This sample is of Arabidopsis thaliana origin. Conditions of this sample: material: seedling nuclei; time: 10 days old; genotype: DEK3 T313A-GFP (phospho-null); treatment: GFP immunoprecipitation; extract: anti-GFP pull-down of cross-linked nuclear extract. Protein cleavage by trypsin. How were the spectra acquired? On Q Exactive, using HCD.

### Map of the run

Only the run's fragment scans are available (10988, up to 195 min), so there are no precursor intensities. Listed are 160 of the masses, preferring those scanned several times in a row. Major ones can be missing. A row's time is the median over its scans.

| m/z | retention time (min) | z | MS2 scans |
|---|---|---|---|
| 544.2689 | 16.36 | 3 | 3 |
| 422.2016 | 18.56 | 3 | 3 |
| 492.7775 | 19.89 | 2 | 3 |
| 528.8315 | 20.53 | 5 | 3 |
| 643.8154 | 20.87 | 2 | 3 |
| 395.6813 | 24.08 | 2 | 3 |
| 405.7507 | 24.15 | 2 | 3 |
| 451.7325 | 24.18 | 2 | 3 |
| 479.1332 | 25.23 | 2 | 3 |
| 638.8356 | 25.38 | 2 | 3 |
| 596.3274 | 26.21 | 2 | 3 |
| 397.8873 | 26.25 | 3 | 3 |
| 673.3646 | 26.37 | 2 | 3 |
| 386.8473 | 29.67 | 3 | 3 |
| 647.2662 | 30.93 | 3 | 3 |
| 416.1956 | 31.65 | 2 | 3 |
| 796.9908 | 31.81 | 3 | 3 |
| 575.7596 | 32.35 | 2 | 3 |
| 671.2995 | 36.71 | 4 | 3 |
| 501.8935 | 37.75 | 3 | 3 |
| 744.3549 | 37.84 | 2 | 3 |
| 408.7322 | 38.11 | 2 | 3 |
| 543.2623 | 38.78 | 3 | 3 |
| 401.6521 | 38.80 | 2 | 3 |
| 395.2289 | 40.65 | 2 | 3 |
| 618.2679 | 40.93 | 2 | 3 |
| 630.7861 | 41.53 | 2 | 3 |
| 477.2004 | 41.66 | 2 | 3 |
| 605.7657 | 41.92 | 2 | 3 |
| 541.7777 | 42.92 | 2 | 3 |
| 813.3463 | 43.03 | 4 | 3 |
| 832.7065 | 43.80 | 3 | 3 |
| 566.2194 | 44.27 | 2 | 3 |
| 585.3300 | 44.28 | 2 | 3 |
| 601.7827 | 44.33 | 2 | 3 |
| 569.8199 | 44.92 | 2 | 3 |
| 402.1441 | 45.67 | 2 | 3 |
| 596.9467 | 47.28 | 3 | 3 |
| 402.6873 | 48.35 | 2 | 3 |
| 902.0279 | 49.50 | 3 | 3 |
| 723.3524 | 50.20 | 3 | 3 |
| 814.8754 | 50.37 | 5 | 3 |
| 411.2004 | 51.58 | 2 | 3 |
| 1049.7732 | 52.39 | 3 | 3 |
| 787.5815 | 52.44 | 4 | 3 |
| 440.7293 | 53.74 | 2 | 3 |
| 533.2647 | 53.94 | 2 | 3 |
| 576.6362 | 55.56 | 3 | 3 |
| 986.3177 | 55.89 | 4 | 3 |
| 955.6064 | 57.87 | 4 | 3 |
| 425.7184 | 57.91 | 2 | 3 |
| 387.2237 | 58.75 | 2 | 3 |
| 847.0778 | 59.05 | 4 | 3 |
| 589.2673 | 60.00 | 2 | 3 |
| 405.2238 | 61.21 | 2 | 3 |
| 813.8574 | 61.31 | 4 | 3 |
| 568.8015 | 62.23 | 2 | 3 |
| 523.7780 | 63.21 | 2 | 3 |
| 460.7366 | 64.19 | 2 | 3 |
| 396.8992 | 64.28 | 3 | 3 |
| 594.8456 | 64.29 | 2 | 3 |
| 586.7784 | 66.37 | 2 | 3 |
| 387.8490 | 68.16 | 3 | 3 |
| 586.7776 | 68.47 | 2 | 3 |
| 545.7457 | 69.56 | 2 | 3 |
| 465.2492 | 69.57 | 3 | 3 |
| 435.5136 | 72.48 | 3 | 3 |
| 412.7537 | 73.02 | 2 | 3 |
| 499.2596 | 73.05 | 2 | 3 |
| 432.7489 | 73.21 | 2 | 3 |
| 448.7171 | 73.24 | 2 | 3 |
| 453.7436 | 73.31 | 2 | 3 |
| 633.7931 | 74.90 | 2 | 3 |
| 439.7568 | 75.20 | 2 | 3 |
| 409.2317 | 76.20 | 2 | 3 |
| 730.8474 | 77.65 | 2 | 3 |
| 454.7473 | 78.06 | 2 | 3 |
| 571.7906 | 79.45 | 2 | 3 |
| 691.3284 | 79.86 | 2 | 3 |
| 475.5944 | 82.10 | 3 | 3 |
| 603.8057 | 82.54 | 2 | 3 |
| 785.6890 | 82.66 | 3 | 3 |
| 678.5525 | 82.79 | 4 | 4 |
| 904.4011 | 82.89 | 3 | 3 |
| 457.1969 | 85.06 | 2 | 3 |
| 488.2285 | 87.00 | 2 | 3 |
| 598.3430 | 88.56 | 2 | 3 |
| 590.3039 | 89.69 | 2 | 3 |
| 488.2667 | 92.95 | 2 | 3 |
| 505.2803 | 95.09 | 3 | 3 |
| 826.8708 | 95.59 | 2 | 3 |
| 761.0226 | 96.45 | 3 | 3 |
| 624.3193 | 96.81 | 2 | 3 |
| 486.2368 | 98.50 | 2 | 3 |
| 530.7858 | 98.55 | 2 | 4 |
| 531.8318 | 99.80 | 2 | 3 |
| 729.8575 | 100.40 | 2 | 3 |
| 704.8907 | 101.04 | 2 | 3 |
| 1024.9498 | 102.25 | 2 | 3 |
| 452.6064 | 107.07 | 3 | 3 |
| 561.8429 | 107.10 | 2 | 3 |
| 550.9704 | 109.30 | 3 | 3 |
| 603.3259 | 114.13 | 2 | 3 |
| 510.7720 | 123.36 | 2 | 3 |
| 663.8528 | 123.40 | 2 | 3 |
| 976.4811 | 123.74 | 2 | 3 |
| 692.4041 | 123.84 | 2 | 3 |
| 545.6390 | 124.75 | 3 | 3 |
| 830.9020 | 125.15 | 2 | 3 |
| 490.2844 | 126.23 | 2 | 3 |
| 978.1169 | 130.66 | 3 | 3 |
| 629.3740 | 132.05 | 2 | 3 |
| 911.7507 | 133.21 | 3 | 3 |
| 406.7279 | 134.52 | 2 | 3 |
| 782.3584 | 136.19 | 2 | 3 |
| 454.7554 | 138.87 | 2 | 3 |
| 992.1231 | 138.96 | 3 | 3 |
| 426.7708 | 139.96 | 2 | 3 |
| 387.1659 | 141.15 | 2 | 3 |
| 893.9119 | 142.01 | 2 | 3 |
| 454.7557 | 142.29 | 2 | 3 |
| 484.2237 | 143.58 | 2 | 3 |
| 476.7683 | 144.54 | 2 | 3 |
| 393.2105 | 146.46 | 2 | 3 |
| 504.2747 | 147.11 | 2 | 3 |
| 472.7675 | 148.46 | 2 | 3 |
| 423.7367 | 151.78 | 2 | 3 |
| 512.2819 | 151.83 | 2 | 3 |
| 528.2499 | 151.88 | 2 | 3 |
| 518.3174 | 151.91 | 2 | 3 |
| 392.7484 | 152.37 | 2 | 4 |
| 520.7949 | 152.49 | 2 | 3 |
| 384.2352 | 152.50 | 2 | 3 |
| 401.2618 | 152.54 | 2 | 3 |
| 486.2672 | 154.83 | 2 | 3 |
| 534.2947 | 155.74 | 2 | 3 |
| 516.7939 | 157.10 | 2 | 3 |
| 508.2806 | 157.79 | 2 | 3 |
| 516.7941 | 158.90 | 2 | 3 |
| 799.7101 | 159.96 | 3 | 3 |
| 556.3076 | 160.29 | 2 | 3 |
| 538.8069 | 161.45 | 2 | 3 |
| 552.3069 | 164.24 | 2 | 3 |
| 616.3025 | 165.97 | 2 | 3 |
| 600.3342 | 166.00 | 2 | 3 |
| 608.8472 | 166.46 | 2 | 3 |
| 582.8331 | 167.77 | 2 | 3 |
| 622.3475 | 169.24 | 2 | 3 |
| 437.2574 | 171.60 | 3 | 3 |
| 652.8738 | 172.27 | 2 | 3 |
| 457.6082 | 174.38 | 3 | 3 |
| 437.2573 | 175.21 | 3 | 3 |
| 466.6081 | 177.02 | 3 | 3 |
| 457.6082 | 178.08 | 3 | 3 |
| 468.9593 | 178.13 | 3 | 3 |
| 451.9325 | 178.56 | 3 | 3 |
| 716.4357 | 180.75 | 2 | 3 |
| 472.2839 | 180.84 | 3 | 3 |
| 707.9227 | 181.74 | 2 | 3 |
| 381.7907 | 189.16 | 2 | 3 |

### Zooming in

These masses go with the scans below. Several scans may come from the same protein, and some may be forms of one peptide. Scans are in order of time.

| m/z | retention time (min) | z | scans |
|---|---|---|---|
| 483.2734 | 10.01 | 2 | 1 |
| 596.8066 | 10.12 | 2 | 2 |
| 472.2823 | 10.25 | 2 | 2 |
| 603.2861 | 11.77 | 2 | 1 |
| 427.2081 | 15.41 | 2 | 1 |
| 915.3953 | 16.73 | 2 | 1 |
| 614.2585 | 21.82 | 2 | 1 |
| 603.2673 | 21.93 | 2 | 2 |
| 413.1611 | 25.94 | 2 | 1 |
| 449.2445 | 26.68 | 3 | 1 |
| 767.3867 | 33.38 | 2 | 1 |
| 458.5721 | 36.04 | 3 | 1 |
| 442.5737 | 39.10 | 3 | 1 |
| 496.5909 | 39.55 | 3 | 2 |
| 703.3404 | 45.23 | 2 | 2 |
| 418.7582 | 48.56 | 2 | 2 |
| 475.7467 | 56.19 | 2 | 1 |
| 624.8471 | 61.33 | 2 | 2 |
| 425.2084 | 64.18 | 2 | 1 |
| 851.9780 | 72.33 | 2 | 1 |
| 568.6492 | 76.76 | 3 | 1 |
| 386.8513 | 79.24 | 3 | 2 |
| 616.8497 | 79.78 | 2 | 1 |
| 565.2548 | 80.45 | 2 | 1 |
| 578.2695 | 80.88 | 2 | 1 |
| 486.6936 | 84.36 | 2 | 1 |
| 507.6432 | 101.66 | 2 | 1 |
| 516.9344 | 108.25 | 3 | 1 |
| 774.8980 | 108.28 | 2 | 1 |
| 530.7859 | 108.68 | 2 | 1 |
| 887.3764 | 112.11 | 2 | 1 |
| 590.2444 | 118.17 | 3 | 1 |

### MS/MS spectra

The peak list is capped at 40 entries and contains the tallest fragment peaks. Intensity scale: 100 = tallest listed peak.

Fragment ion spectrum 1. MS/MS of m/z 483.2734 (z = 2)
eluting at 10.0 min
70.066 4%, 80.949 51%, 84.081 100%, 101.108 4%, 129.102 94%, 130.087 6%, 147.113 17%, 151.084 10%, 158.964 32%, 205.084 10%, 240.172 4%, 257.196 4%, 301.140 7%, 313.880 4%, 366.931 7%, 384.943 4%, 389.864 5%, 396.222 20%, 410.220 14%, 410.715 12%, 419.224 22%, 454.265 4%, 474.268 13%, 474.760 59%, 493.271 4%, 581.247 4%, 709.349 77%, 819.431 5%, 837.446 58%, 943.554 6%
Peak identities: 70.066 imm P; 84.081 imm K-NH3; 101.108 a1; 129.102 y1-H2O; 130.087 y1-NH3; 147.113 y1; 240.172 b2-NH3; 257.196 b2; 410.220 b7++; 410.715 y7-NH3++; 419.224 y7++; 454.265 y4-NH3; 474.268 precursor-H2O++; 474.760 precursor-NH3++; 709.349 y6; 819.431 b7; 837.446 y7
Call: KKSENPIK with a sodium ion in place of a proton (+21.982 Da); the site is not settled
Conf.: 40%
Runners-up: something unlisted - 60%

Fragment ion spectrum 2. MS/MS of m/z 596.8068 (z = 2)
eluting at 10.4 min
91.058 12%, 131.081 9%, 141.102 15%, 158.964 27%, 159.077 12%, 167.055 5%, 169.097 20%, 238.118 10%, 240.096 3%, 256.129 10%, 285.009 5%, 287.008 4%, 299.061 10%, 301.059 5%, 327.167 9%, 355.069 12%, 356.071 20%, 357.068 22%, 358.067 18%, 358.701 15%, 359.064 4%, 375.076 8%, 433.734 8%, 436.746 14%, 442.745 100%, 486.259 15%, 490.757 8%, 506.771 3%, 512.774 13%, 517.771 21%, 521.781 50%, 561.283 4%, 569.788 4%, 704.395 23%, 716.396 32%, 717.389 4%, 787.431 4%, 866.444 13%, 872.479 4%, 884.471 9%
Peak identities: 131.081 a2; 159.077 b2; 238.118 b3-H2O; 256.129 b3; 327.167 b4; 517.771 y9++; 561.283 y10++; 866.444 y7
Call: ASPAPSK(+162.05)SASK
Conf.: 20%
Runners-up: ASPAPSKSASK(+162.05) - 15%; something unlisted - 65%

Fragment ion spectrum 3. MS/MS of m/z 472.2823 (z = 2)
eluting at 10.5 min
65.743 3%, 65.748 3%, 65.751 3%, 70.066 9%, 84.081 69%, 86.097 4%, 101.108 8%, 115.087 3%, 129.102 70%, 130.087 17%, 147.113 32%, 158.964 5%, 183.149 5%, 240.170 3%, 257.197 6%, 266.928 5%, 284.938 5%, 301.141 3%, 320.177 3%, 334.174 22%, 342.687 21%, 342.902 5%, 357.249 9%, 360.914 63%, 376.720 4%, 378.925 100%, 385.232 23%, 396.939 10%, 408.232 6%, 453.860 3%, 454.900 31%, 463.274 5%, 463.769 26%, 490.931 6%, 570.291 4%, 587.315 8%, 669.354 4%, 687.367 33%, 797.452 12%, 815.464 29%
Peak identities: 70.066 imm P; 84.081 imm K-NH3; 86.097 imm L/I; 101.108 a1; 129.102 y1-H2O; 130.087 y1-NH3; 147.113 y1; 240.170 b2-NH3; 257.197 b2; 334.174 b6-NH3++; 342.687 b6++; 357.249 y3; 408.232 y7++; 463.274 precursor-H2O++; 463.769 precursor-NH3++; 570.291 b5-NH3; 587.315 b5; 669.354 y6-H2O; 687.367 y6; 797.452 b7; 815.464 y7
Call: KKSENPIK
Conf.: 98%
Runners-up: nothing close

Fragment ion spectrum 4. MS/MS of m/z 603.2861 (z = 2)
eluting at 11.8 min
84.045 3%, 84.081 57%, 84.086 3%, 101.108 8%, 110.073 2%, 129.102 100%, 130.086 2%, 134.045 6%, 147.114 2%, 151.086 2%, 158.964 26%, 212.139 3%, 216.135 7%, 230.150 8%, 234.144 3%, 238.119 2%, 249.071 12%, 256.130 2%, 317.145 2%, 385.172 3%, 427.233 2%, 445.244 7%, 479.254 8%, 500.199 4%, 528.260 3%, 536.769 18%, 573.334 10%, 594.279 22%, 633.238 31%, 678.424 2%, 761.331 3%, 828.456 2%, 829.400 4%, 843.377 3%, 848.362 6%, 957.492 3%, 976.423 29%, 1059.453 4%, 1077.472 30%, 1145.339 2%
Peak identities: 84.045 imm E-H2O; 84.081 imm K-NH3; 101.108 a1; 134.045 y1; 212.139 b2-H2O; 216.135 internal SK; 230.150 b2; 238.119 internal PSA-H2O; 249.071 y2; 256.130 internal PSA; 317.145 internal TGAS; 385.172 internal PSAE; 427.233 b5-H2O; 445.244 b5; 479.254 b10++; 500.199 internal PSAED; 528.260 b11-NH3++; 536.769 b11++; 573.334 b6; 594.279 precursor-H2O++; 633.238 y6; 761.331 y7; 828.456 b9; 848.362 y8; 957.492 b10; 976.423 y10; 1059.453 y11-H2O; 1077.472 y11
Call: KTGASKPSAEDD
Conf.: 99%
Runners-up: nothing close

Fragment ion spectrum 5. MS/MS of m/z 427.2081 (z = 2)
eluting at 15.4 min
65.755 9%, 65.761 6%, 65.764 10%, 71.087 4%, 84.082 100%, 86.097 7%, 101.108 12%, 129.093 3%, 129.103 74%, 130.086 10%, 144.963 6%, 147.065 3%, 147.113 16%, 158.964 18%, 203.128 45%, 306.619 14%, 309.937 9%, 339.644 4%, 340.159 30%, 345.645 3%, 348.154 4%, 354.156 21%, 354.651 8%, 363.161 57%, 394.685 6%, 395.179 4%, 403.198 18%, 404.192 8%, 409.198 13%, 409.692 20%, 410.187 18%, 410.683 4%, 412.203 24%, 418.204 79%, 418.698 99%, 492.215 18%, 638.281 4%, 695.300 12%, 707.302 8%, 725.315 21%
Against scan 3, this peptide measures about 90.15 Da lighter. Recurring here: that scan's y1. Moved by the same mass, divided by the ion's charge: that scan's b7 to 707.302 (b6 here), y7 to 725.315 (y6 here), y7++ to 363.161 (y6++ here).
Peak identities: 84.082 imm K-NH3; 86.097 imm L/I; 101.108 a1; 129.103 y1-H2O; 130.086 y1-NH3; 147.113 y1; 345.645 b6-NH3++; 354.156 b6++; 354.651 y6-NH3++; 363.161 y6++; 418.204 precursor-H2O++; 418.698 precursor-NH3++; 638.281 y5; 707.302 b6; 725.315 y6
Call: KSENPIK and a calcium ion in place of two protons (+37.947 Da), position not fixed by the fragments
Conf.: 80%
Runners-up: something unlisted - 20%

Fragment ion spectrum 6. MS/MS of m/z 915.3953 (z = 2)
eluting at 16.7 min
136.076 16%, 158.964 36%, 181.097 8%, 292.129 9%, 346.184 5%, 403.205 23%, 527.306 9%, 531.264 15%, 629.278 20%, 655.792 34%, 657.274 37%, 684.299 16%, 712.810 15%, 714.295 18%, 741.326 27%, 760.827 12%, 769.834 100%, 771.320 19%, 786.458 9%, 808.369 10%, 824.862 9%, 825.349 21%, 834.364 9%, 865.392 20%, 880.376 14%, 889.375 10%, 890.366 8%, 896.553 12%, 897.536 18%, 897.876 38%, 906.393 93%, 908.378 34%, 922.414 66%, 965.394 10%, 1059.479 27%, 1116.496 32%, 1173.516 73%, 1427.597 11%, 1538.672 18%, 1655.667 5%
Peak identities: 136.076 imm Y; 292.129 b2; 346.184 y4; 403.205 y5; 531.264 y6; 629.278 a7; 655.792 y15++; 657.274 b7; 684.299 y16++; 712.810 y17++; 714.295 b8; 741.326 y18++; 769.834 y19++; 771.320 b9; 808.369 y9; 825.349 y20-NH3++; 865.392 y10; 880.376 a10; 890.366 b10-H2O; 906.393 precursor-H2O++; 908.378 b10; 922.414 y11; 965.394 b11; 1059.479 y12; 1116.496 y13; 1173.516 y14; 1427.597 b16; 1538.672 y19; 1655.667 b20
Call: YQGGGGHGGHGGGGYQGGGGR
Conf.: 99%
Runners-up: nothing close

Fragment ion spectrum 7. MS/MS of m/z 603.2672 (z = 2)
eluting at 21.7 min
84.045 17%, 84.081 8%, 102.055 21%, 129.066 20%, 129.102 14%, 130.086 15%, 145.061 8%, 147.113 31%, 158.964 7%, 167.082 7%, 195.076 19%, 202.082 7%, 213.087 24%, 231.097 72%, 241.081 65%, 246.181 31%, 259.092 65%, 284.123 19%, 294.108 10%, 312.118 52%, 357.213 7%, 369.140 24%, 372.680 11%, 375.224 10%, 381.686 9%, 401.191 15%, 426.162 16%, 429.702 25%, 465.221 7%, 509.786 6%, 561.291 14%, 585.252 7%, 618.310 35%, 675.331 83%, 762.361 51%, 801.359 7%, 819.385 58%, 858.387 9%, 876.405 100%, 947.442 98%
Peak identities: 84.045 imm E-H2O; 84.081 imm K-NH3; 102.055 a1; 129.066 internal AG; 129.102 y1-H2O; 130.086 y1-NH3; 145.061 internal GS; 147.113 y1; 202.082 internal GGS; 231.097 a2; 241.081 b2-H2O; 246.181 y2; 259.092 b2; 312.118 b3-H2O; 357.213 y3-H2O; 369.140 b4-H2O; 372.680 y8-H2O++; 375.224 y3; 381.686 y8++; 401.191 y9-H2O++; 426.162 b5-H2O; 429.702 y10-H2O++; 465.221 y11-H2O++; 561.291 y5; 618.310 y6; 675.331 y7; 762.361 y8; 819.385 y9; 858.387 y10-H2O; 876.405 y10; 947.442 y11
Call: EEAGGSGGGEEVK
Conf.: 99%
Runners-up: nothing close

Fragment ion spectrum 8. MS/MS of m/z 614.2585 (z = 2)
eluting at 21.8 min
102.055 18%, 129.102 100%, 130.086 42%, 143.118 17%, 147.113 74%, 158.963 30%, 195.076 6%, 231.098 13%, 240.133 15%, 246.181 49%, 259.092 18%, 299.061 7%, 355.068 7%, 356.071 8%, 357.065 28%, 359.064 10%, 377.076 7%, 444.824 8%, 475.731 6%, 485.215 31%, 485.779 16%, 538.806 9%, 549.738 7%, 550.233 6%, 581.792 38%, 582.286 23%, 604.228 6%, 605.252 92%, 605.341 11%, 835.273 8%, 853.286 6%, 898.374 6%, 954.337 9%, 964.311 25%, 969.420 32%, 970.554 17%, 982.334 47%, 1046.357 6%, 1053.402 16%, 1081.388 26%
Against scan 7, this peptide measures about 21.98 Da heavier. The peaks in common include that scan's b2, y1 and y2. Moved by the same mass: that scan's y10 to 898.374, y11 to 969.420.
Peak identities: 102.055 a1; 129.102 y1-H2O; 130.086 y1-NH3; 147.113 y1; 231.098 a2; 246.181 y2; 259.092 b2; 485.215 y11++; 549.738 y12++; 605.252 precursor-H2O++; 835.273 b10-H2O; 853.286 b10; 898.374 y10; 954.337 a11; 964.311 b11-H2O; 969.420 y11; 982.334 b11; 1053.402 a12; 1081.388 b12
Call: EEAGGSGGGEEVK with a sodium ion in place of a proton (+21.982 Da) (unlocalised)
Conf.: 90%
Runners-up: nothing close

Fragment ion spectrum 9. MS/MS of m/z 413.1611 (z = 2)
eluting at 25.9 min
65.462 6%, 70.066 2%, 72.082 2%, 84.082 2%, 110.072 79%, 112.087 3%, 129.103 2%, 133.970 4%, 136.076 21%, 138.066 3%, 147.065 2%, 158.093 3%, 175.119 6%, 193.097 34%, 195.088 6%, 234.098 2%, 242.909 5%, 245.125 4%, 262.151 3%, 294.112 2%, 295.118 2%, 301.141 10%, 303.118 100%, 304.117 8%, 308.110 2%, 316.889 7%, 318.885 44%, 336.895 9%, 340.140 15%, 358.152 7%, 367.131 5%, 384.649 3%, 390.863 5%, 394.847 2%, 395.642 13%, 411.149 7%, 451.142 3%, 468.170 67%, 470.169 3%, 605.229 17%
Peak identities: 110.072 imm H; 112.087 imm R-NH3; 136.076 imm Y; 158.093 y1-NH3; 175.119 y1; 193.097 a2; 195.088 internal HG; 245.125 y2-NH3; 262.151 y2; 294.112 y5-H2O++; 303.118 y5++; 340.140 b3-H2O; 358.152 b3; 384.649 y6++; 411.149 y3; 451.142 y4-NH3; 468.170 y4; 605.229 y5
Call: GYHGC[+45.9877]SR
Conf.: 90%
Runners-up: nothing close

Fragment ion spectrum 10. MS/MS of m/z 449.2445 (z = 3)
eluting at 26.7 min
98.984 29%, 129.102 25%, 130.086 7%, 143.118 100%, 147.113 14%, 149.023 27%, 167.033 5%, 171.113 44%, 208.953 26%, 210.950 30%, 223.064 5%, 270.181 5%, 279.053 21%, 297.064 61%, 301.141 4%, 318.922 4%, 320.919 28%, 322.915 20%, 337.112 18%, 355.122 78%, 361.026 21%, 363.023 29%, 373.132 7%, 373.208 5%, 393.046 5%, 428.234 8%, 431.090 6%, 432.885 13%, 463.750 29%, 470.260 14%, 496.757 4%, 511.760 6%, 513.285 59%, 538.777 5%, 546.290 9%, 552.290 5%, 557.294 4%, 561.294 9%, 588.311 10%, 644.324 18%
Peak identities: 129.102 y1-H2O; 130.086 y1-NH3; 143.118 a2; 147.113 y1; 171.113 b2; 270.181 b3; 373.208 y3; 470.260 y4; 538.777 y9++; 557.294 y5; 588.311 y10++; 644.324 y6
Call: AVVAAK(+162.05)SSPPEK
Conf.: 75%
Runners-up: something unlisted - 25%

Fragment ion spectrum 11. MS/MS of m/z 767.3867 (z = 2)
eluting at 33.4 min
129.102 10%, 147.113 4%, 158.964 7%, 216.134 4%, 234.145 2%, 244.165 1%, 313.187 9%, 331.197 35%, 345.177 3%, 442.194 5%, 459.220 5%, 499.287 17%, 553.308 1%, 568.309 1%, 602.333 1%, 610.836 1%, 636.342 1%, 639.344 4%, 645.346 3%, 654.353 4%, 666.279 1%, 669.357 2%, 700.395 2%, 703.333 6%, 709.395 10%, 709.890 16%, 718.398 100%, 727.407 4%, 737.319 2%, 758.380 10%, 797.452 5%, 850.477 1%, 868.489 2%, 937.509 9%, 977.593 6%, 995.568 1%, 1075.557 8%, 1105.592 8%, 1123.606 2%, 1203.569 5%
Peak identities: 129.102 y1-H2O; 147.113 y1; 216.134 b2; 234.145 y2; 313.187 y3-H2O; 331.197 y3; 345.177 b3; 442.194 b4-NH3; 459.220 b4; 499.287 y5; 553.308 b11-H3PO4++; 568.309 y6-H3PO4; 610.836 y12-H3PO4++; 639.344 y7-H3PO4; 645.346 b13-H3PO4++; 654.353 y13-H3PO4++; 666.279 y6; 669.357 b6; 703.333 y13++; 718.398 precursor-H3PO4++; 737.319 y7; 758.380 precursor-H2O++; 797.452 b7; 850.477 b8-H2O; 868.489 b8; 937.509 b9-H3PO4; 1075.557 y10; 1105.592 b11-H3PO4; 1203.569 b11
Call: KSENPIKAS(+79.97)PAPSK
Conf.: 99%
Runners-up: nothing close

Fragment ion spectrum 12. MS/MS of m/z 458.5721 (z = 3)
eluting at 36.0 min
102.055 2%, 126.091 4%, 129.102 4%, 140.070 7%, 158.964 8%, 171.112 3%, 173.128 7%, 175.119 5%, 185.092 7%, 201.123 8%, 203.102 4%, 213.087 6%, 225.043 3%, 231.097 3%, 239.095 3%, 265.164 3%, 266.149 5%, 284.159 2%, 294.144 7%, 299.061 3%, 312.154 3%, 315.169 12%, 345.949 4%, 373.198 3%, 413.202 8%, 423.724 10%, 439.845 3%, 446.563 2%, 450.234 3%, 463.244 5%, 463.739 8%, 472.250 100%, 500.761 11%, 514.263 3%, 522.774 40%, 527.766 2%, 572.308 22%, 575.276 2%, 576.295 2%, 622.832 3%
Peak identities: 102.055 a1; 173.128 internal TV-CO; 175.119 y1; 201.123 internal TV; 203.102 a2; 213.087 b2-H2O; 231.097 b2; 265.164 y4++; 312.154 b3-H2O; 373.198 y6++; 413.202 b4-H2O; 423.724 y7++; 463.244 y8-H2O++; 463.739 y8-NH3++; 472.250 y8++; 514.263 y9-NH3++; 522.774 y9++; 572.308 y10++; 622.832 y11++
Call: ETVTPTSERPTR
Conf.: 99%
Runners-up: nothing close

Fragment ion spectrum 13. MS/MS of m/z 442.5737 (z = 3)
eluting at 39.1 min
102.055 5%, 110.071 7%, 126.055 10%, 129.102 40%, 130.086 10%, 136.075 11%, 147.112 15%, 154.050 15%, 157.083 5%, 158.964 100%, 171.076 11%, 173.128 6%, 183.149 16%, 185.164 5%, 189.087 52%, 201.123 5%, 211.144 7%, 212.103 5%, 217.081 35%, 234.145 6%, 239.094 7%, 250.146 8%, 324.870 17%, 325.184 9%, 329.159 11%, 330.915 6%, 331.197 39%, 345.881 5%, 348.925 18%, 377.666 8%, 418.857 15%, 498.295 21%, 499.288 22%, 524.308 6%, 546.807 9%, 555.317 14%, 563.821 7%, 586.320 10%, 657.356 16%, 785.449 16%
Against scan 11, this peptide measures about 208.06 Da lighter. Shared peaks include that scan's y1, y2, y3 and y5.
Peak identities: 102.055 imm E; 129.102 y1-H2O; 130.086 y1-NH3; 147.112 y1; 183.149 internal PI-CO; 189.087 a2; 211.144 internal PI; 212.103 internal NP; 217.081 b2; 234.145 y2; 250.146 y5++; 325.184 internal NPI; 331.197 y3; 498.295 y10++; 499.288 y5; 546.807 y11-NH3++; 555.317 y11++; 586.320 y6; 657.356 y7; 785.449 y8
Call: SENPIKASPAPSK
Conf.: 99%
Runners-up: nothing close

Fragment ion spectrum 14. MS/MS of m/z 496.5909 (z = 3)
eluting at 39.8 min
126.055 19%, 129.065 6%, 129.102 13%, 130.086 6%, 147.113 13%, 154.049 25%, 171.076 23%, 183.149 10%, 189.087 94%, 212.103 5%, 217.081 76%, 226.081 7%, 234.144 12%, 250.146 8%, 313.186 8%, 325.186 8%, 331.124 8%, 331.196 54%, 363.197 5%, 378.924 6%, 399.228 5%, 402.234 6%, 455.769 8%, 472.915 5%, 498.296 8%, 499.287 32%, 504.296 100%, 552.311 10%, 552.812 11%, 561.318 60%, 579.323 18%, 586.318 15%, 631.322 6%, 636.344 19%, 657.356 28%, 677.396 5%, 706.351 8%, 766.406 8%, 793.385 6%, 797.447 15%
Relative to scan 13, this peptide measures about 162.05 Da heavier. Shared peaks include that scan's b2, y1, y2, y3, y5, y5++, y6 and y7. Moved by the same mass, divided by the ion's charge: scan 13's y10++ to 579.323, y11++ to 636.344.
Peak identities: 129.102 y1-H2O; 130.086 y1-NH3; 147.113 y1; 189.087 a2; 212.103 internal NP; 217.081 b2; 234.144 y2; 250.146 y5++; 313.186 y3-H2O; 325.186 internal NPI; 331.124 b3; 331.196 y3; 402.234 y4; 499.287 y5; 579.323 y10++; 586.318 y6; 636.344 y11++; 657.356 y7
Call: SENPIK(+162.05)ASPAPSK
Conf.: 85%
Runners-up: something unlisted - 15%

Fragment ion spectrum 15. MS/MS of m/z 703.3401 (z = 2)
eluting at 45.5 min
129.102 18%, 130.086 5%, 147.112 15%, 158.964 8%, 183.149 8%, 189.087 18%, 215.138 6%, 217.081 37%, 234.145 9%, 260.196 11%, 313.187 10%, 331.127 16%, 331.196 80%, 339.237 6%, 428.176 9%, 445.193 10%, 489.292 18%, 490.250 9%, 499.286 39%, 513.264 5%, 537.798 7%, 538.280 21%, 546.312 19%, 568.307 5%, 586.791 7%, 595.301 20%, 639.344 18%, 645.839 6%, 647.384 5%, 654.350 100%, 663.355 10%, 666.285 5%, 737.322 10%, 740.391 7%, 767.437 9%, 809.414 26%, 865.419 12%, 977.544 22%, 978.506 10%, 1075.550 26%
Compared with scan 13, this peptide measures about 79.97 Da heavier. Shared peaks include scan 13's b2, y1, y2, y3 and y5. Moved by the same mass, divided by the ion's charge: that scan's y6 to 666.285, y7 to 737.322, y8 to 865.419, y10++ to 538.280, y11++ to 595.301.
Peak identities: 129.102 y1-H2O; 130.086 y1-NH3; 147.112 y1; 189.087 a2; 217.081 b2; 234.145 y2; 313.187 y3-H2O; 331.127 b3; 331.196 y3; 339.237 internal PIK; 428.176 b4; 445.193 b8-H2O++; 489.292 y10-H3PO4++; 499.286 y5; 538.280 y10++; 546.312 y11-H3PO4++; 568.307 y6-H3PO4; 586.791 y11-NH3++; 595.301 y11++; 639.344 y7-H3PO4; 654.350 precursor-H3PO4++; 666.285 y6; 737.322 y7; 740.391 b7; 767.437 y8-H3PO4; 809.414 b8-H3PO4; 865.419 y8; 978.506 y9; 1075.550 y10
Call: SENPIKAS(+79.97)PAPSK
Conf.: 99%
Runners-up: nothing close

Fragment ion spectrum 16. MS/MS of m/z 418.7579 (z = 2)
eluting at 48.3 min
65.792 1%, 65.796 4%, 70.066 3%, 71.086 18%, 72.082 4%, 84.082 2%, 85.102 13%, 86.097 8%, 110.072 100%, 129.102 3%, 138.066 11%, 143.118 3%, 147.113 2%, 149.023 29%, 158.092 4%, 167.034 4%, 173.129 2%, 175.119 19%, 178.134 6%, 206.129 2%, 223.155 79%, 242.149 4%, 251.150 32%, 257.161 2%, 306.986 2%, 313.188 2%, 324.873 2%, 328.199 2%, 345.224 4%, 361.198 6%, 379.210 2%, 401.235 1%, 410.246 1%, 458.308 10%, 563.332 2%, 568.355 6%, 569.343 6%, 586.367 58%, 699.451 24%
Peak identities: 72.082 imm V; 86.097 imm L/I; 110.072 imm H; 158.092 y1-NH3; 175.119 y1; 223.155 a2; 242.149 internal IQ; 251.150 b2; 257.161 y2-NH3; 313.188 internal QLA; 328.199 y3-NH3; 345.224 y3; 361.198 b3-H2O; 379.210 b3; 410.246 precursor-NH3++; 458.308 y4; 563.332 b5; 569.343 y5-NH3; 586.367 y5; 699.451 y6
Call: HIQLAVR
Conf.: 80%
Runners-up: HLQLAVR - 15%

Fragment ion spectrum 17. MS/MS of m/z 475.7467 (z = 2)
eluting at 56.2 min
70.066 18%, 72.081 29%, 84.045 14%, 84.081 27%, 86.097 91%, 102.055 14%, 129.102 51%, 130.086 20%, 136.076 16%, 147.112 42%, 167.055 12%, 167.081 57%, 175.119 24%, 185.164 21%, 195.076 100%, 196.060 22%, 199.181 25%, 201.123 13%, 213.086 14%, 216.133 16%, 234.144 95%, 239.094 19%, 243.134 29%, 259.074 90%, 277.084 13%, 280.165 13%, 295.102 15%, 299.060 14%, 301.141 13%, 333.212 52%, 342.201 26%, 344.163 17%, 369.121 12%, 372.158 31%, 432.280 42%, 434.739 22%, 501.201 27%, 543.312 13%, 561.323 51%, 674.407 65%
Peak identities: 72.081 imm V; 84.045 imm E-H2O; 84.081 imm K-NH3; 86.097 imm L/I; 102.055 a1; 129.102 y1-H2O; 130.086 y1-NH3; 147.112 y1; 213.086 b2-CH4SO; 216.133 y2-H2O; 234.144 y2; 243.134 internal LE; 259.074 b2-H2O; 277.084 b2; 333.212 y3; 342.201 internal LEV; 372.158 b3-H2O; 432.280 y4; 501.201 b4-H2O; 543.312 y5-H2O; 561.323 y5; 674.407 y6
Call: EM(+15.99)LEVVSK
Conf.: 99%
Runners-up: nothing close

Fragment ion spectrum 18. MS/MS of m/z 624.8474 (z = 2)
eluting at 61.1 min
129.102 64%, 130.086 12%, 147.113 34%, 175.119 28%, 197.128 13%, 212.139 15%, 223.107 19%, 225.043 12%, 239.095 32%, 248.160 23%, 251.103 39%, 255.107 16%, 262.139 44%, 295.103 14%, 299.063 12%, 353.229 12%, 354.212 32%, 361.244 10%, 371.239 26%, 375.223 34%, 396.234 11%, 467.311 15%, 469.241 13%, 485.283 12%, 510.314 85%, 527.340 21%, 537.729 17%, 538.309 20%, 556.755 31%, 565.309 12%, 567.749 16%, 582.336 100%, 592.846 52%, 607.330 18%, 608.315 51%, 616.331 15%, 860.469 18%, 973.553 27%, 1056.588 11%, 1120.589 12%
Peak identities: 129.102 y1-H2O; 130.086 y1-NH3; 147.113 y1; 212.139 b2-CH4SO; 248.160 y2; 361.244 y3; 485.283 b4-NH3; 592.846 precursor-CH4SO++; 616.331 precursor-NH3++; 860.469 y7; 973.553 y8; 1056.588 y9-CH4SO; 1120.589 y9
Call: KM(+15.99)IIQEELTK
Conf.: 99%
Runners-up: nothing close

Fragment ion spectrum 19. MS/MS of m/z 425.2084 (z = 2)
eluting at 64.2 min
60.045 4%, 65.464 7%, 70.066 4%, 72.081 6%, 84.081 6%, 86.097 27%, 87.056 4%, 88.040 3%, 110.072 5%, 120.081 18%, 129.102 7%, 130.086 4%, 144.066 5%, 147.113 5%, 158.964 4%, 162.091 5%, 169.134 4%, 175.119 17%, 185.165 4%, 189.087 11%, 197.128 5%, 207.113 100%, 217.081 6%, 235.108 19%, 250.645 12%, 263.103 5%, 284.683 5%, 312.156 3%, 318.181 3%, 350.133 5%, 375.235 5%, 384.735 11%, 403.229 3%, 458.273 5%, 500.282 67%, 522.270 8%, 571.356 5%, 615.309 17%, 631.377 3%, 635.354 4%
Peak identities: 60.045 a1; 70.066 imm P; 72.081 imm V; 88.040 imm D; 120.081 imm F; 169.134 internal PV-CO; 175.119 y1; 197.128 internal PV; 207.113 a2; 235.108 b2; 250.645 y4++; 263.103 internal FD; 312.156 internal DPV; 350.133 b3; 403.229 y3; 500.282 y4; 615.309 y5
Call: SFDPVER
Conf.: 90%
Runners-up: nothing close

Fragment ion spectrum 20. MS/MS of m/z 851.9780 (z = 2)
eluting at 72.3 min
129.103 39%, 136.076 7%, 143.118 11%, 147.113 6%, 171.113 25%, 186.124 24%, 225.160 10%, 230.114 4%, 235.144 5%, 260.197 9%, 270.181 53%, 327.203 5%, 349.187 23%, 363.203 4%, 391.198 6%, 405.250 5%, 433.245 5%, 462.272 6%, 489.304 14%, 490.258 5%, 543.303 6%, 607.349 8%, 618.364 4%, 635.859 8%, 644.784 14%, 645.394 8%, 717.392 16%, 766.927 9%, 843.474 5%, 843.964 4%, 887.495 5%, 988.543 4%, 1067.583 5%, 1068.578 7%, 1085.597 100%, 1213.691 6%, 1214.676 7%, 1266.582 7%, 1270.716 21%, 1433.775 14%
Peak identities: 129.103 y1-H2O; 136.076 imm Y; 143.118 a2; 147.113 y1; 171.113 b2; 186.124 internal GK; 230.114 internal TQ; 260.197 y2; 270.181 b3; 327.203 internal KPT; 349.187 internal YGK; 405.250 a4; 433.245 b4; 489.304 y4; 543.303 y10++; 607.349 y11++; 618.364 b6; 635.859 y12++; 645.394 y6; 717.392 y13++; 766.927 y14++; 887.495 y8; 988.543 y9; 1067.583 y10-H2O; 1068.578 y10-NH3; 1085.597 y10; 1213.691 y11; 1270.716 y12; 1433.775 y13
Call: GIVYGKPTNQGVTQLK
Conf.: 99%
Runners-up: nothing close

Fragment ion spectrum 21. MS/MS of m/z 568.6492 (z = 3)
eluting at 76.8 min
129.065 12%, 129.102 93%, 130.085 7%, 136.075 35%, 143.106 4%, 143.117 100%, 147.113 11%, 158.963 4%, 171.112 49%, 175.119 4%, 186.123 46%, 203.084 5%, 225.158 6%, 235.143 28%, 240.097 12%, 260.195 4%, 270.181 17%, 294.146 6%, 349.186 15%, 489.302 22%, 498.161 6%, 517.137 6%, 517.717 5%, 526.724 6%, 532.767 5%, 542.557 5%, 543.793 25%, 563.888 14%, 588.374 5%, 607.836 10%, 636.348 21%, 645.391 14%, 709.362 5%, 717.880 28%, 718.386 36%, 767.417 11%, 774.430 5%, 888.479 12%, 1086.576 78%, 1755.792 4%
Against scan 20, the neutral mass is about 0.98 Da heavier. Recurring here: scan 20's b2, b3, y1, y2, y4 and y6. Moved by the same mass, divided by the ion's charge: that scan's y8 to 888.479, y10 to 1086.576, y10++ to 543.793, y11++ to 607.836, y12++ to 636.348.
Peak identities: 129.102 y1-H2O; 130.085 y1-NH3; 136.075 imm Y; 143.117 a2; 147.113 y1; 171.112 b2; 186.123 internal GK; 260.195 y2; 270.181 b3; 349.186 internal YGK; 489.302 y4; 543.793 y10++; 588.374 y5; 607.836 y11++; 636.348 y12++; 645.391 y6; 709.362 y13-NH3++; 717.880 y13++; 718.386 y13++ isotope; 767.417 y14++; 774.430 y7; 888.479 y8; 1086.576 y10
Call: GIVYGKPTNQ(+0.98)GVTQLK
Conf.: 90%
Runners-up: GIVYGKPTN(+0.98)QGVTQLK - 10%

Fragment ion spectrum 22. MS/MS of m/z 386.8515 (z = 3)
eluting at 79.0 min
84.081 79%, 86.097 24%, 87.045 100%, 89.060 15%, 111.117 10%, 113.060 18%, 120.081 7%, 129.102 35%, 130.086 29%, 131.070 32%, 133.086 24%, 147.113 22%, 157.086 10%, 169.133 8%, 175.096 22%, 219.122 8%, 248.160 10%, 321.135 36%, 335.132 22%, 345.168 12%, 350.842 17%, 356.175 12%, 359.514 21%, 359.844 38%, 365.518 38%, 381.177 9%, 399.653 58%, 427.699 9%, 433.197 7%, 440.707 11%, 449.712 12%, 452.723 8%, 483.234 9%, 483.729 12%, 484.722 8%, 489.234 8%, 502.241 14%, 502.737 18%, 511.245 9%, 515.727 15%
Peak identities: 84.081 imm K-NH3; 86.097 imm L/I; 129.102 y1-H2O; 130.086 y1-NH3; 147.113 y1; 248.160 y2; 365.518 precursor-CH4SO+++; 381.177 precursor-NH3+++; 440.707 y7-H2O++; 449.712 y7++
Call: M(+15.99)IIQEELTK plus a calcium ion in place of two protons (+37.947 Da), site not determined
Conf.: 40%
Runners-up: something unlisted - 60%

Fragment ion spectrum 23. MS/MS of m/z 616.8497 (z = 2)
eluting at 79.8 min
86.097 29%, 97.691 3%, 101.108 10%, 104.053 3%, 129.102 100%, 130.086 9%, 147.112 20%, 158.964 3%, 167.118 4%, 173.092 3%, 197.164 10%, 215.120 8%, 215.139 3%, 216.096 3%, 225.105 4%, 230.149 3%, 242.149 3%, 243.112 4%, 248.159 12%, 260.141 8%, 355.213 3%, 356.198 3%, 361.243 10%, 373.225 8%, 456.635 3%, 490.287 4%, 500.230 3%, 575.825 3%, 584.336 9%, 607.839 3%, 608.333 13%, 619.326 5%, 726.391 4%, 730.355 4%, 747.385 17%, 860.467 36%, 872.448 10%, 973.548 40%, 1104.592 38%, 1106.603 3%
Against scan 18, the neutral mass is about 16.00 Da lighter. Shared peaks include scan 18's y1, y2, y3, y7 and y8. Shifted by that mass: scan 18's y9 to 1104.592.
Peak identities: 86.097 imm L/I; 101.108 a1; 104.053 imm M; 129.102 y1-H2O; 130.086 y1-NH3; 147.112 y1; 215.139 internal LT; 230.149 y2-H2O; 242.149 internal IQ; 243.112 b2-NH3; 248.159 y2; 260.141 b2; 355.213 b3-H2O; 356.198 b3-NH3; 361.243 y3; 373.225 b3; 490.287 y4; 500.230 internal IQEE; 607.839 precursor-H2O++; 608.333 precursor-NH3++; 619.326 y5; 730.355 y6-NH3; 747.385 y6; 860.467 y7; 872.448 b7; 973.548 y8; 1104.592 y9
Call: KMIIQEELTK
Conf.: 99%
Runners-up: nothing close

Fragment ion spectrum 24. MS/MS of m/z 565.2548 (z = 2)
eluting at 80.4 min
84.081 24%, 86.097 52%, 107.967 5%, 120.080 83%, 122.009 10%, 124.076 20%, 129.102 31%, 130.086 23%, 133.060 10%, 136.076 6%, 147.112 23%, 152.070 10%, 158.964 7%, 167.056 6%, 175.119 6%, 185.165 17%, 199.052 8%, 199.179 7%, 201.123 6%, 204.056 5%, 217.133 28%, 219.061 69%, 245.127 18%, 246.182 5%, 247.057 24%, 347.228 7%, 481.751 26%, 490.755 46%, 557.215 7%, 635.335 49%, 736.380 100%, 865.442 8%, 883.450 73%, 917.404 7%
Peak identities: 84.081 imm K-NH3; 120.080 imm F; 122.009 a1; 129.102 y1-H2O; 130.086 y1-NH3; 147.112 y1; 201.123 internal TV; 217.133 internal PF-CO; 219.061 a2; 245.127 internal PF; 246.182 y2; 247.057 b2; 347.228 y3; 481.751 y9-H2O++; 490.755 y9++; 635.335 y6; 736.380 y7; 865.442 y8-H2O; 883.450 y8
Call: C[+45.9877]PFTSNSTVK
Conf.: 90%
Runners-up: nothing close

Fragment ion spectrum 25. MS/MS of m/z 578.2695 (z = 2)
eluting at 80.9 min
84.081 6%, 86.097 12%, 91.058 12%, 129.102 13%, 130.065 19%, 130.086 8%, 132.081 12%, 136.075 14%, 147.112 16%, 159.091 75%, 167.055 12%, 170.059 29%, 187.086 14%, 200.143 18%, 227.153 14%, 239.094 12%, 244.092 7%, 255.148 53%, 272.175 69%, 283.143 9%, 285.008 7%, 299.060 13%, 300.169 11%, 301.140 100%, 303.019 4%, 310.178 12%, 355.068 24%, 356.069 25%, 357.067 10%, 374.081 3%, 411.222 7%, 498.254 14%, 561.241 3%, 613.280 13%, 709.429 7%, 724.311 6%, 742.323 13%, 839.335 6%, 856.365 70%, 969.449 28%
Peak identities: 84.081 imm K-NH3; 86.097 imm L/I; 129.102 y1-H2O; 130.086 y1-NH3; 136.075 imm Y; 147.112 y1; 159.091 imm W; 244.092 internal NE; 272.175 a2; 300.169 b2; 310.178 y2; 411.222 y3; 498.254 y4; 613.280 y5; 724.311 y6-H2O; 742.323 y6; 839.335 y7-NH3; 856.365 y7; 969.449 y8
Call: WLNEDSTYK
Conf.: 99%
Runners-up: nothing close

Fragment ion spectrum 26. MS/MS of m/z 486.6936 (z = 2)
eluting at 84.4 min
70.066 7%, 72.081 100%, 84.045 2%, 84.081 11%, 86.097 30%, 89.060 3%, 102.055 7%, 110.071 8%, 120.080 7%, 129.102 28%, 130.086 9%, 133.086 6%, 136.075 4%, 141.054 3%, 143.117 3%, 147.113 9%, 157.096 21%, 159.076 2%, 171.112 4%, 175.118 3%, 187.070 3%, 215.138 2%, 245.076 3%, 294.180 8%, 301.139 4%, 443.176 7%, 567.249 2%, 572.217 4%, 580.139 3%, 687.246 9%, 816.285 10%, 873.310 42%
Peak identities: 72.081 imm V; 84.045 imm E-H2O; 84.081 imm K-NH3; 102.055 imm E; 120.080 imm F; 129.102 a2; 130.086 y1-NH3; 147.113 y1; 157.096 b2; 159.076 internal GE-CO; 187.070 internal GE; 245.076 internal ED; 294.180 y2; 443.176 y3; 572.217 y4; 687.246 y5; 816.285 y6; 873.310 y7
Call: VGEDEC[+45.9877]FK
Conf.: 90%
Runners-up: nothing close

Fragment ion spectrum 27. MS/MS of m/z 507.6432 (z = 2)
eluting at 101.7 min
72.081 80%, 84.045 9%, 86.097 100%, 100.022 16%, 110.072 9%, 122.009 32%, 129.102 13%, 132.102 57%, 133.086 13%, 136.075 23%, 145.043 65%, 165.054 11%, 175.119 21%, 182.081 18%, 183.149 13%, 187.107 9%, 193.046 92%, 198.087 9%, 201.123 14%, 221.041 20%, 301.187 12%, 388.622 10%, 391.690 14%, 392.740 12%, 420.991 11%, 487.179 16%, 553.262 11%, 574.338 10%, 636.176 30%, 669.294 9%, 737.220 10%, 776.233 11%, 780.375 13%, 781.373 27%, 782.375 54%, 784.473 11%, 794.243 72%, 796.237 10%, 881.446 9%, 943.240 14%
Peak identities: 136.075 imm Y; 175.119 y1; 193.046 a2; 221.041 b2; 388.622 y6-H2O++; 487.179 y3; 636.176 y4; 737.220 y5; 776.233 y6-H2O; 794.243 y6; 943.240 y7
Call: AC[+45.9877]GTC[+45.9877]C[+45.9877]YR
Conf.: 90%
Runners-up: nothing close

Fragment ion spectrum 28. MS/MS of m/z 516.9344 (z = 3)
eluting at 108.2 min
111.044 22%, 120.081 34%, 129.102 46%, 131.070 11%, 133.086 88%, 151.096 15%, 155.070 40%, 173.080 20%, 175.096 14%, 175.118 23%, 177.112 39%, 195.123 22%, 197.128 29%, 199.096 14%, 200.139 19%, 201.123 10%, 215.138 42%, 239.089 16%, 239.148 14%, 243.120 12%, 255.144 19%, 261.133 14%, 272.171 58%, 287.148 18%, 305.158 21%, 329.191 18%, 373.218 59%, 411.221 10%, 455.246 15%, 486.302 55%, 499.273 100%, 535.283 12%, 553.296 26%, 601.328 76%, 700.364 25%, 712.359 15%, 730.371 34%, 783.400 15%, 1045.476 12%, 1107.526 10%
Peak identities: 120.081 imm F; 175.118 y1; 200.139 internal AK; 215.138 a2; 255.144 y2-NH3; 272.171 y2; 373.218 y3; 486.302 y4; 553.296 b5-H2O; 601.328 y5; 700.364 b6-H2O; 712.359 y6-H2O; 730.371 y6; 1045.476 b9-H2O; 1107.526 y9
Call: ELAKEFTEDLTPR
Conf.: 99%
Runners-up: nothing close

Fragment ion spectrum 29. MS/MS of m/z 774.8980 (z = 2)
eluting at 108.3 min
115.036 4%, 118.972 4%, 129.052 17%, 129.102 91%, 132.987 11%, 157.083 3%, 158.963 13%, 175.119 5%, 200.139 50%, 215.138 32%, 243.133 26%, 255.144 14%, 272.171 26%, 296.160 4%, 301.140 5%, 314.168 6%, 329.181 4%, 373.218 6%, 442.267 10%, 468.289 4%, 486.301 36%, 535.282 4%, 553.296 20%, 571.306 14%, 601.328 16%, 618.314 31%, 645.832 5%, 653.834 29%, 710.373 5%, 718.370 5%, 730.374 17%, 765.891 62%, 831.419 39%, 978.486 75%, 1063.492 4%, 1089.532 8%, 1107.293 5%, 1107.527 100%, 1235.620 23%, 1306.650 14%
The same neutral mass as scan 28, in a different charge state and at about the same time. Recurring here: that scan's y1, y2, y3, y4, y5, y6 and y9.
Peak identities: 175.119 y1; 200.139 internal AK; 215.138 a2; 243.133 b2; 255.144 y2-NH3; 272.171 y2; 296.160 b3-H2O; 314.168 b3; 329.181 internal AKE; 373.218 y3; 442.267 b4; 468.289 y4-H2O; 486.301 y4; 553.296 b5-H2O; 571.306 b5; 601.328 y5; 618.314 y10++; 653.834 y11++; 710.373 y12++; 718.370 b6; 730.374 y6; 765.891 precursor-H2O++; 831.419 y7; 978.486 y8; 1063.492 b9; 1107.527 y9; 1235.620 y10; 1306.650 y11
Call: ELAKEFTEDLTPR
Conf.: 99%
Runners-up: nothing close

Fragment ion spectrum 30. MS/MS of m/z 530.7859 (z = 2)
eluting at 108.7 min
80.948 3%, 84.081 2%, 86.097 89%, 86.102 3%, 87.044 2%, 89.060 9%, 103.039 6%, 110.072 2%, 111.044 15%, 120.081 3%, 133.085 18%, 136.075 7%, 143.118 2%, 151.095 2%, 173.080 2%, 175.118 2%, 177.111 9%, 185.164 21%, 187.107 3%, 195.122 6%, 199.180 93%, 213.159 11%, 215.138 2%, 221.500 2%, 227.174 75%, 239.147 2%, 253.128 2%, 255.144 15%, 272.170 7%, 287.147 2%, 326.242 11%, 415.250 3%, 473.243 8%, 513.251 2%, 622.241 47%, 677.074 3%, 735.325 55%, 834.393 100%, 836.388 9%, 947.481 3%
Peak identities: 86.097 imm L/I; 175.118 y1; 185.164 internal IV-CO; 199.180 a2; 213.159 internal IV; 227.174 b2; 255.144 y2-NH3; 272.170 y2; 326.242 b3; 473.243 y4; 622.241 y5; 735.325 y6; 834.393 y7; 947.481 y8
Call: IIVIC[+45.9877]SNPR
Conf.: 90%
Runners-up: nothing close

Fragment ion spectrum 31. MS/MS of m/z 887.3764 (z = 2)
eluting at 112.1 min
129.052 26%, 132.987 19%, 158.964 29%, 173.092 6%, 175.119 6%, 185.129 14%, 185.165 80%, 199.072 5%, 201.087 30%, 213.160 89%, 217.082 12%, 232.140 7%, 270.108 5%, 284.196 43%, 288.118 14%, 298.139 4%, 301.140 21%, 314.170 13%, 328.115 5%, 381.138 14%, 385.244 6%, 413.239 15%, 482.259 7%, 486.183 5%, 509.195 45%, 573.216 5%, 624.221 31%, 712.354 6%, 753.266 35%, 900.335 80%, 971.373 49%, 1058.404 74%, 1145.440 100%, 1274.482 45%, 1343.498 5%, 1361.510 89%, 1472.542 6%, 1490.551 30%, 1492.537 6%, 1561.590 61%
Peak identities: 173.092 internal AE-CO; 175.119 y1; 185.129 internal LA; 185.165 a2; 199.072 internal ES-H2O; 201.087 internal AE; 213.160 b2; 217.082 internal ES; 232.140 y2; 270.108 internal AES-H2O; 284.196 b3; 288.118 internal AES; 314.170 internal LAE; 381.138 y3; 385.244 a4; 413.239 b4; 482.259 b5-H2O; 486.183 y8++; 509.195 y4; 573.216 y10++; 624.221 y5; 753.266 y6; 900.335 y7; 971.373 y8; 1058.404 y9; 1145.440 y10; 1274.482 y11; 1343.498 y12-H2O; 1361.510 y12; 1472.542 y13-H2O; 1490.551 y13; 1561.590 y14
Call: VLAESESSAFEDQC[+45.9877]GR
Conf.: 90%
Runners-up: nothing close

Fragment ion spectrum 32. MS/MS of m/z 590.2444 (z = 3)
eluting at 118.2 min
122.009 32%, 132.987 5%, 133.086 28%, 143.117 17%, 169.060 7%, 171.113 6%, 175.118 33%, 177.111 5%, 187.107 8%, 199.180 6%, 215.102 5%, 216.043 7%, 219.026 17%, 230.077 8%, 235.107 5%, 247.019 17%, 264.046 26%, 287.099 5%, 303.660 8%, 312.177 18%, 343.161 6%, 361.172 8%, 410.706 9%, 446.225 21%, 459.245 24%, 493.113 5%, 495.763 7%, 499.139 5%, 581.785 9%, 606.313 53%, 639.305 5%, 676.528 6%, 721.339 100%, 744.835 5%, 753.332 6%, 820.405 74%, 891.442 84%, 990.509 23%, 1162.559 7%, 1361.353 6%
Peak identities: 122.009 a1; 143.117 internal VA-CO; 171.113 internal VA; 175.118 y1; 187.107 internal DV-CO; 215.102 internal DV; 230.077 internal ND; 247.019 b2-NH3; 264.046 b2; 287.099 internal DNG; 303.660 y4++; 312.177 y2; 343.161 internal GDVA; 361.172 y5++; 410.706 y6++; 446.225 y7++; 459.245 y3; 493.113 b4; 495.763 y8++; 581.785 y10++; 606.313 y4; 721.339 y5; 753.332 y13++; 820.405 y6; 891.442 y7; 990.509 y8; 1162.559 y10
Call: C[+45.9877]NNDNGDVAVDFFHR
Conf.: 90%
Runners-up: nothing close

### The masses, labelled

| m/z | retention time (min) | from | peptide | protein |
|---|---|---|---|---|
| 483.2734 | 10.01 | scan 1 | KKSENPIK with a sodium ion in place of a proton (+21.982 Da); the site is not settled (only a guess) | DEK3, if the peptide is right |
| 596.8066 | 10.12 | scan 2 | ASPAPSK(+162.05)SASK (only a guess) | DEK3, if the peptide is right |
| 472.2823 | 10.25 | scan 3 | KKSENPIK | DEK3 |
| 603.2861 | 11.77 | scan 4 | KTGASKPSAEDD | At1g51060 |
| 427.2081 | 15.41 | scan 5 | KSENPIK plus a calcium ion in place of two protons (+37.947 Da), site not determined (uncertain) | DEK3 (or a close relative), if the peptide is right |
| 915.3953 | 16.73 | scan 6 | YQGGGGHGGHGGGGYQGGGGR | GRP3S |
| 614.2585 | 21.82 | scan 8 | EEAGGSGGGEEVK + a sodium ion in place of a proton (+21.982 Da) (site open) | DEK3 |
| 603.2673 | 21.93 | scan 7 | EEAGGSGGGEEVK | DEK3 |
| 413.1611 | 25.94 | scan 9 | GYHGC[+45.9877]SR | GRP3S |
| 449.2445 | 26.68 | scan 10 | AVVAAK(+162.05)SSPPEK (uncertain) | DEK3, if the peptide is right |
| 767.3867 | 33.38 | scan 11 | KSENPIKAS(+79.97)PAPSK | DEK3 |
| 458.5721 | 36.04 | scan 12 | ETVTPTSERPTR | DEK2 |
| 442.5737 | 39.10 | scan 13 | SENPIKASPAPSK | DEK3 |
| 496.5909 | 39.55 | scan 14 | SENPIK(+162.05)ASPAPSK | DEK3 |
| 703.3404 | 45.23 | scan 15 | SENPIKAS(+79.97)PAPSK | DEK3 |
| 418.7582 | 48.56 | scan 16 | HIQLAVR (I or L uncertain) | At1g51060 (or a close relative) |
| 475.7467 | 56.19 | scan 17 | EM(+15.99)LEVVSK | DEK2 |
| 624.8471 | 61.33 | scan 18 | KM(+15.99)IIQEELTK | DEK3 |
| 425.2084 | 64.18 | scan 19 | SFDPVER | BCA2 |
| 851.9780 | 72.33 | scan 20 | GIVYGKPTNQGVTQLK | RPL15A (or a close relative) |
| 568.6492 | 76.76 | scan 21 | GIVYGKPTNQ(+0.98)GVTQLK (site uncertain) | RPL15A (or a close relative) |
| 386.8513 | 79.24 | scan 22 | M(+15.99)IIQEELTK with a calcium ion in place of two protons (+37.947 Da); the site is not settled (only a guess) | DEK3, if the peptide is right |
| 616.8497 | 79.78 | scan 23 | KMIIQEELTK | DEK3 |
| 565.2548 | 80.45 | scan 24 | C[+45.9877]PFTSNSTVK | PDP3 |
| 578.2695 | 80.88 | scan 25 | WLNEDSTYK | RPL15A (or a close relative) |
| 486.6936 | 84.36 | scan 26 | VGEDEC[+45.9877]FK | RZ1C |
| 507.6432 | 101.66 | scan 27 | AC[+45.9877]GTC[+45.9877]C[+45.9877]YR | GASA1 |
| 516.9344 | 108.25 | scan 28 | ELAKEFTEDLTPR | DEK3 |
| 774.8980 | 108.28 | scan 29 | ELAKEFTEDLTPR | DEK3 |
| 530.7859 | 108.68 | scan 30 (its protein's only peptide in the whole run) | IIVIC[+45.9877]SNPR | rpl36 (rests on one peptide) |
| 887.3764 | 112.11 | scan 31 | VLAESESSAFEDQC[+45.9877]GR | BCA2 |
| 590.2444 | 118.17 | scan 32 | C[+45.9877]NNDNGDVAVDFFHR | BGLU23 |

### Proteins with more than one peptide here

- Scans 3, 7, 8, 11, 13, 14, 15, 18, 23, 28 and 29: 6 peptides of DEK domain-containing chromatin-associated protein 3 (DEK3, Q9SUA1). These scans cover residues 645-659, 706-718, 723-732 and 750-762 of its 763 residues. Scans 1, 2, 5, 10 and 22 may belong here too.
- Scans 4 and 16: 2 peptides of Probable histone H2A.1 (At1g51060, Q9C681). These scans cover residues 84-90 and 121-132 of its 132 residues. 1 of the peptides could also come from a close relative.
- Scans 6 and 9: 2 peptides of Glycine-rich protein 3 short isoform (GRP3S, Q9ZSJ6). These scans cover residues 52-72 and 95-101 of its 116 residues.
- Scans 12 and 17: 2 peptides of DEK domain-containing chromatin-associated protein 2 (DEK2, Q84JB7). These scans cover residues 92-103 and 431-438 of its 530 residues.
- Scans 19 and 31: 2 peptides of Beta carbonic anhydrase 2, chloroplastic (BCA2, P42737). These scans cover residues 120-126 and 259-274 of its 331 residues.
- Scans 20, 21 and 25: 2 peptides of Large ribosomal subunit protein eL15z (RPL15A, O23515). These scans cover residues 78-93 and 120-128 of its 204 residues. Each could also come from a close relative.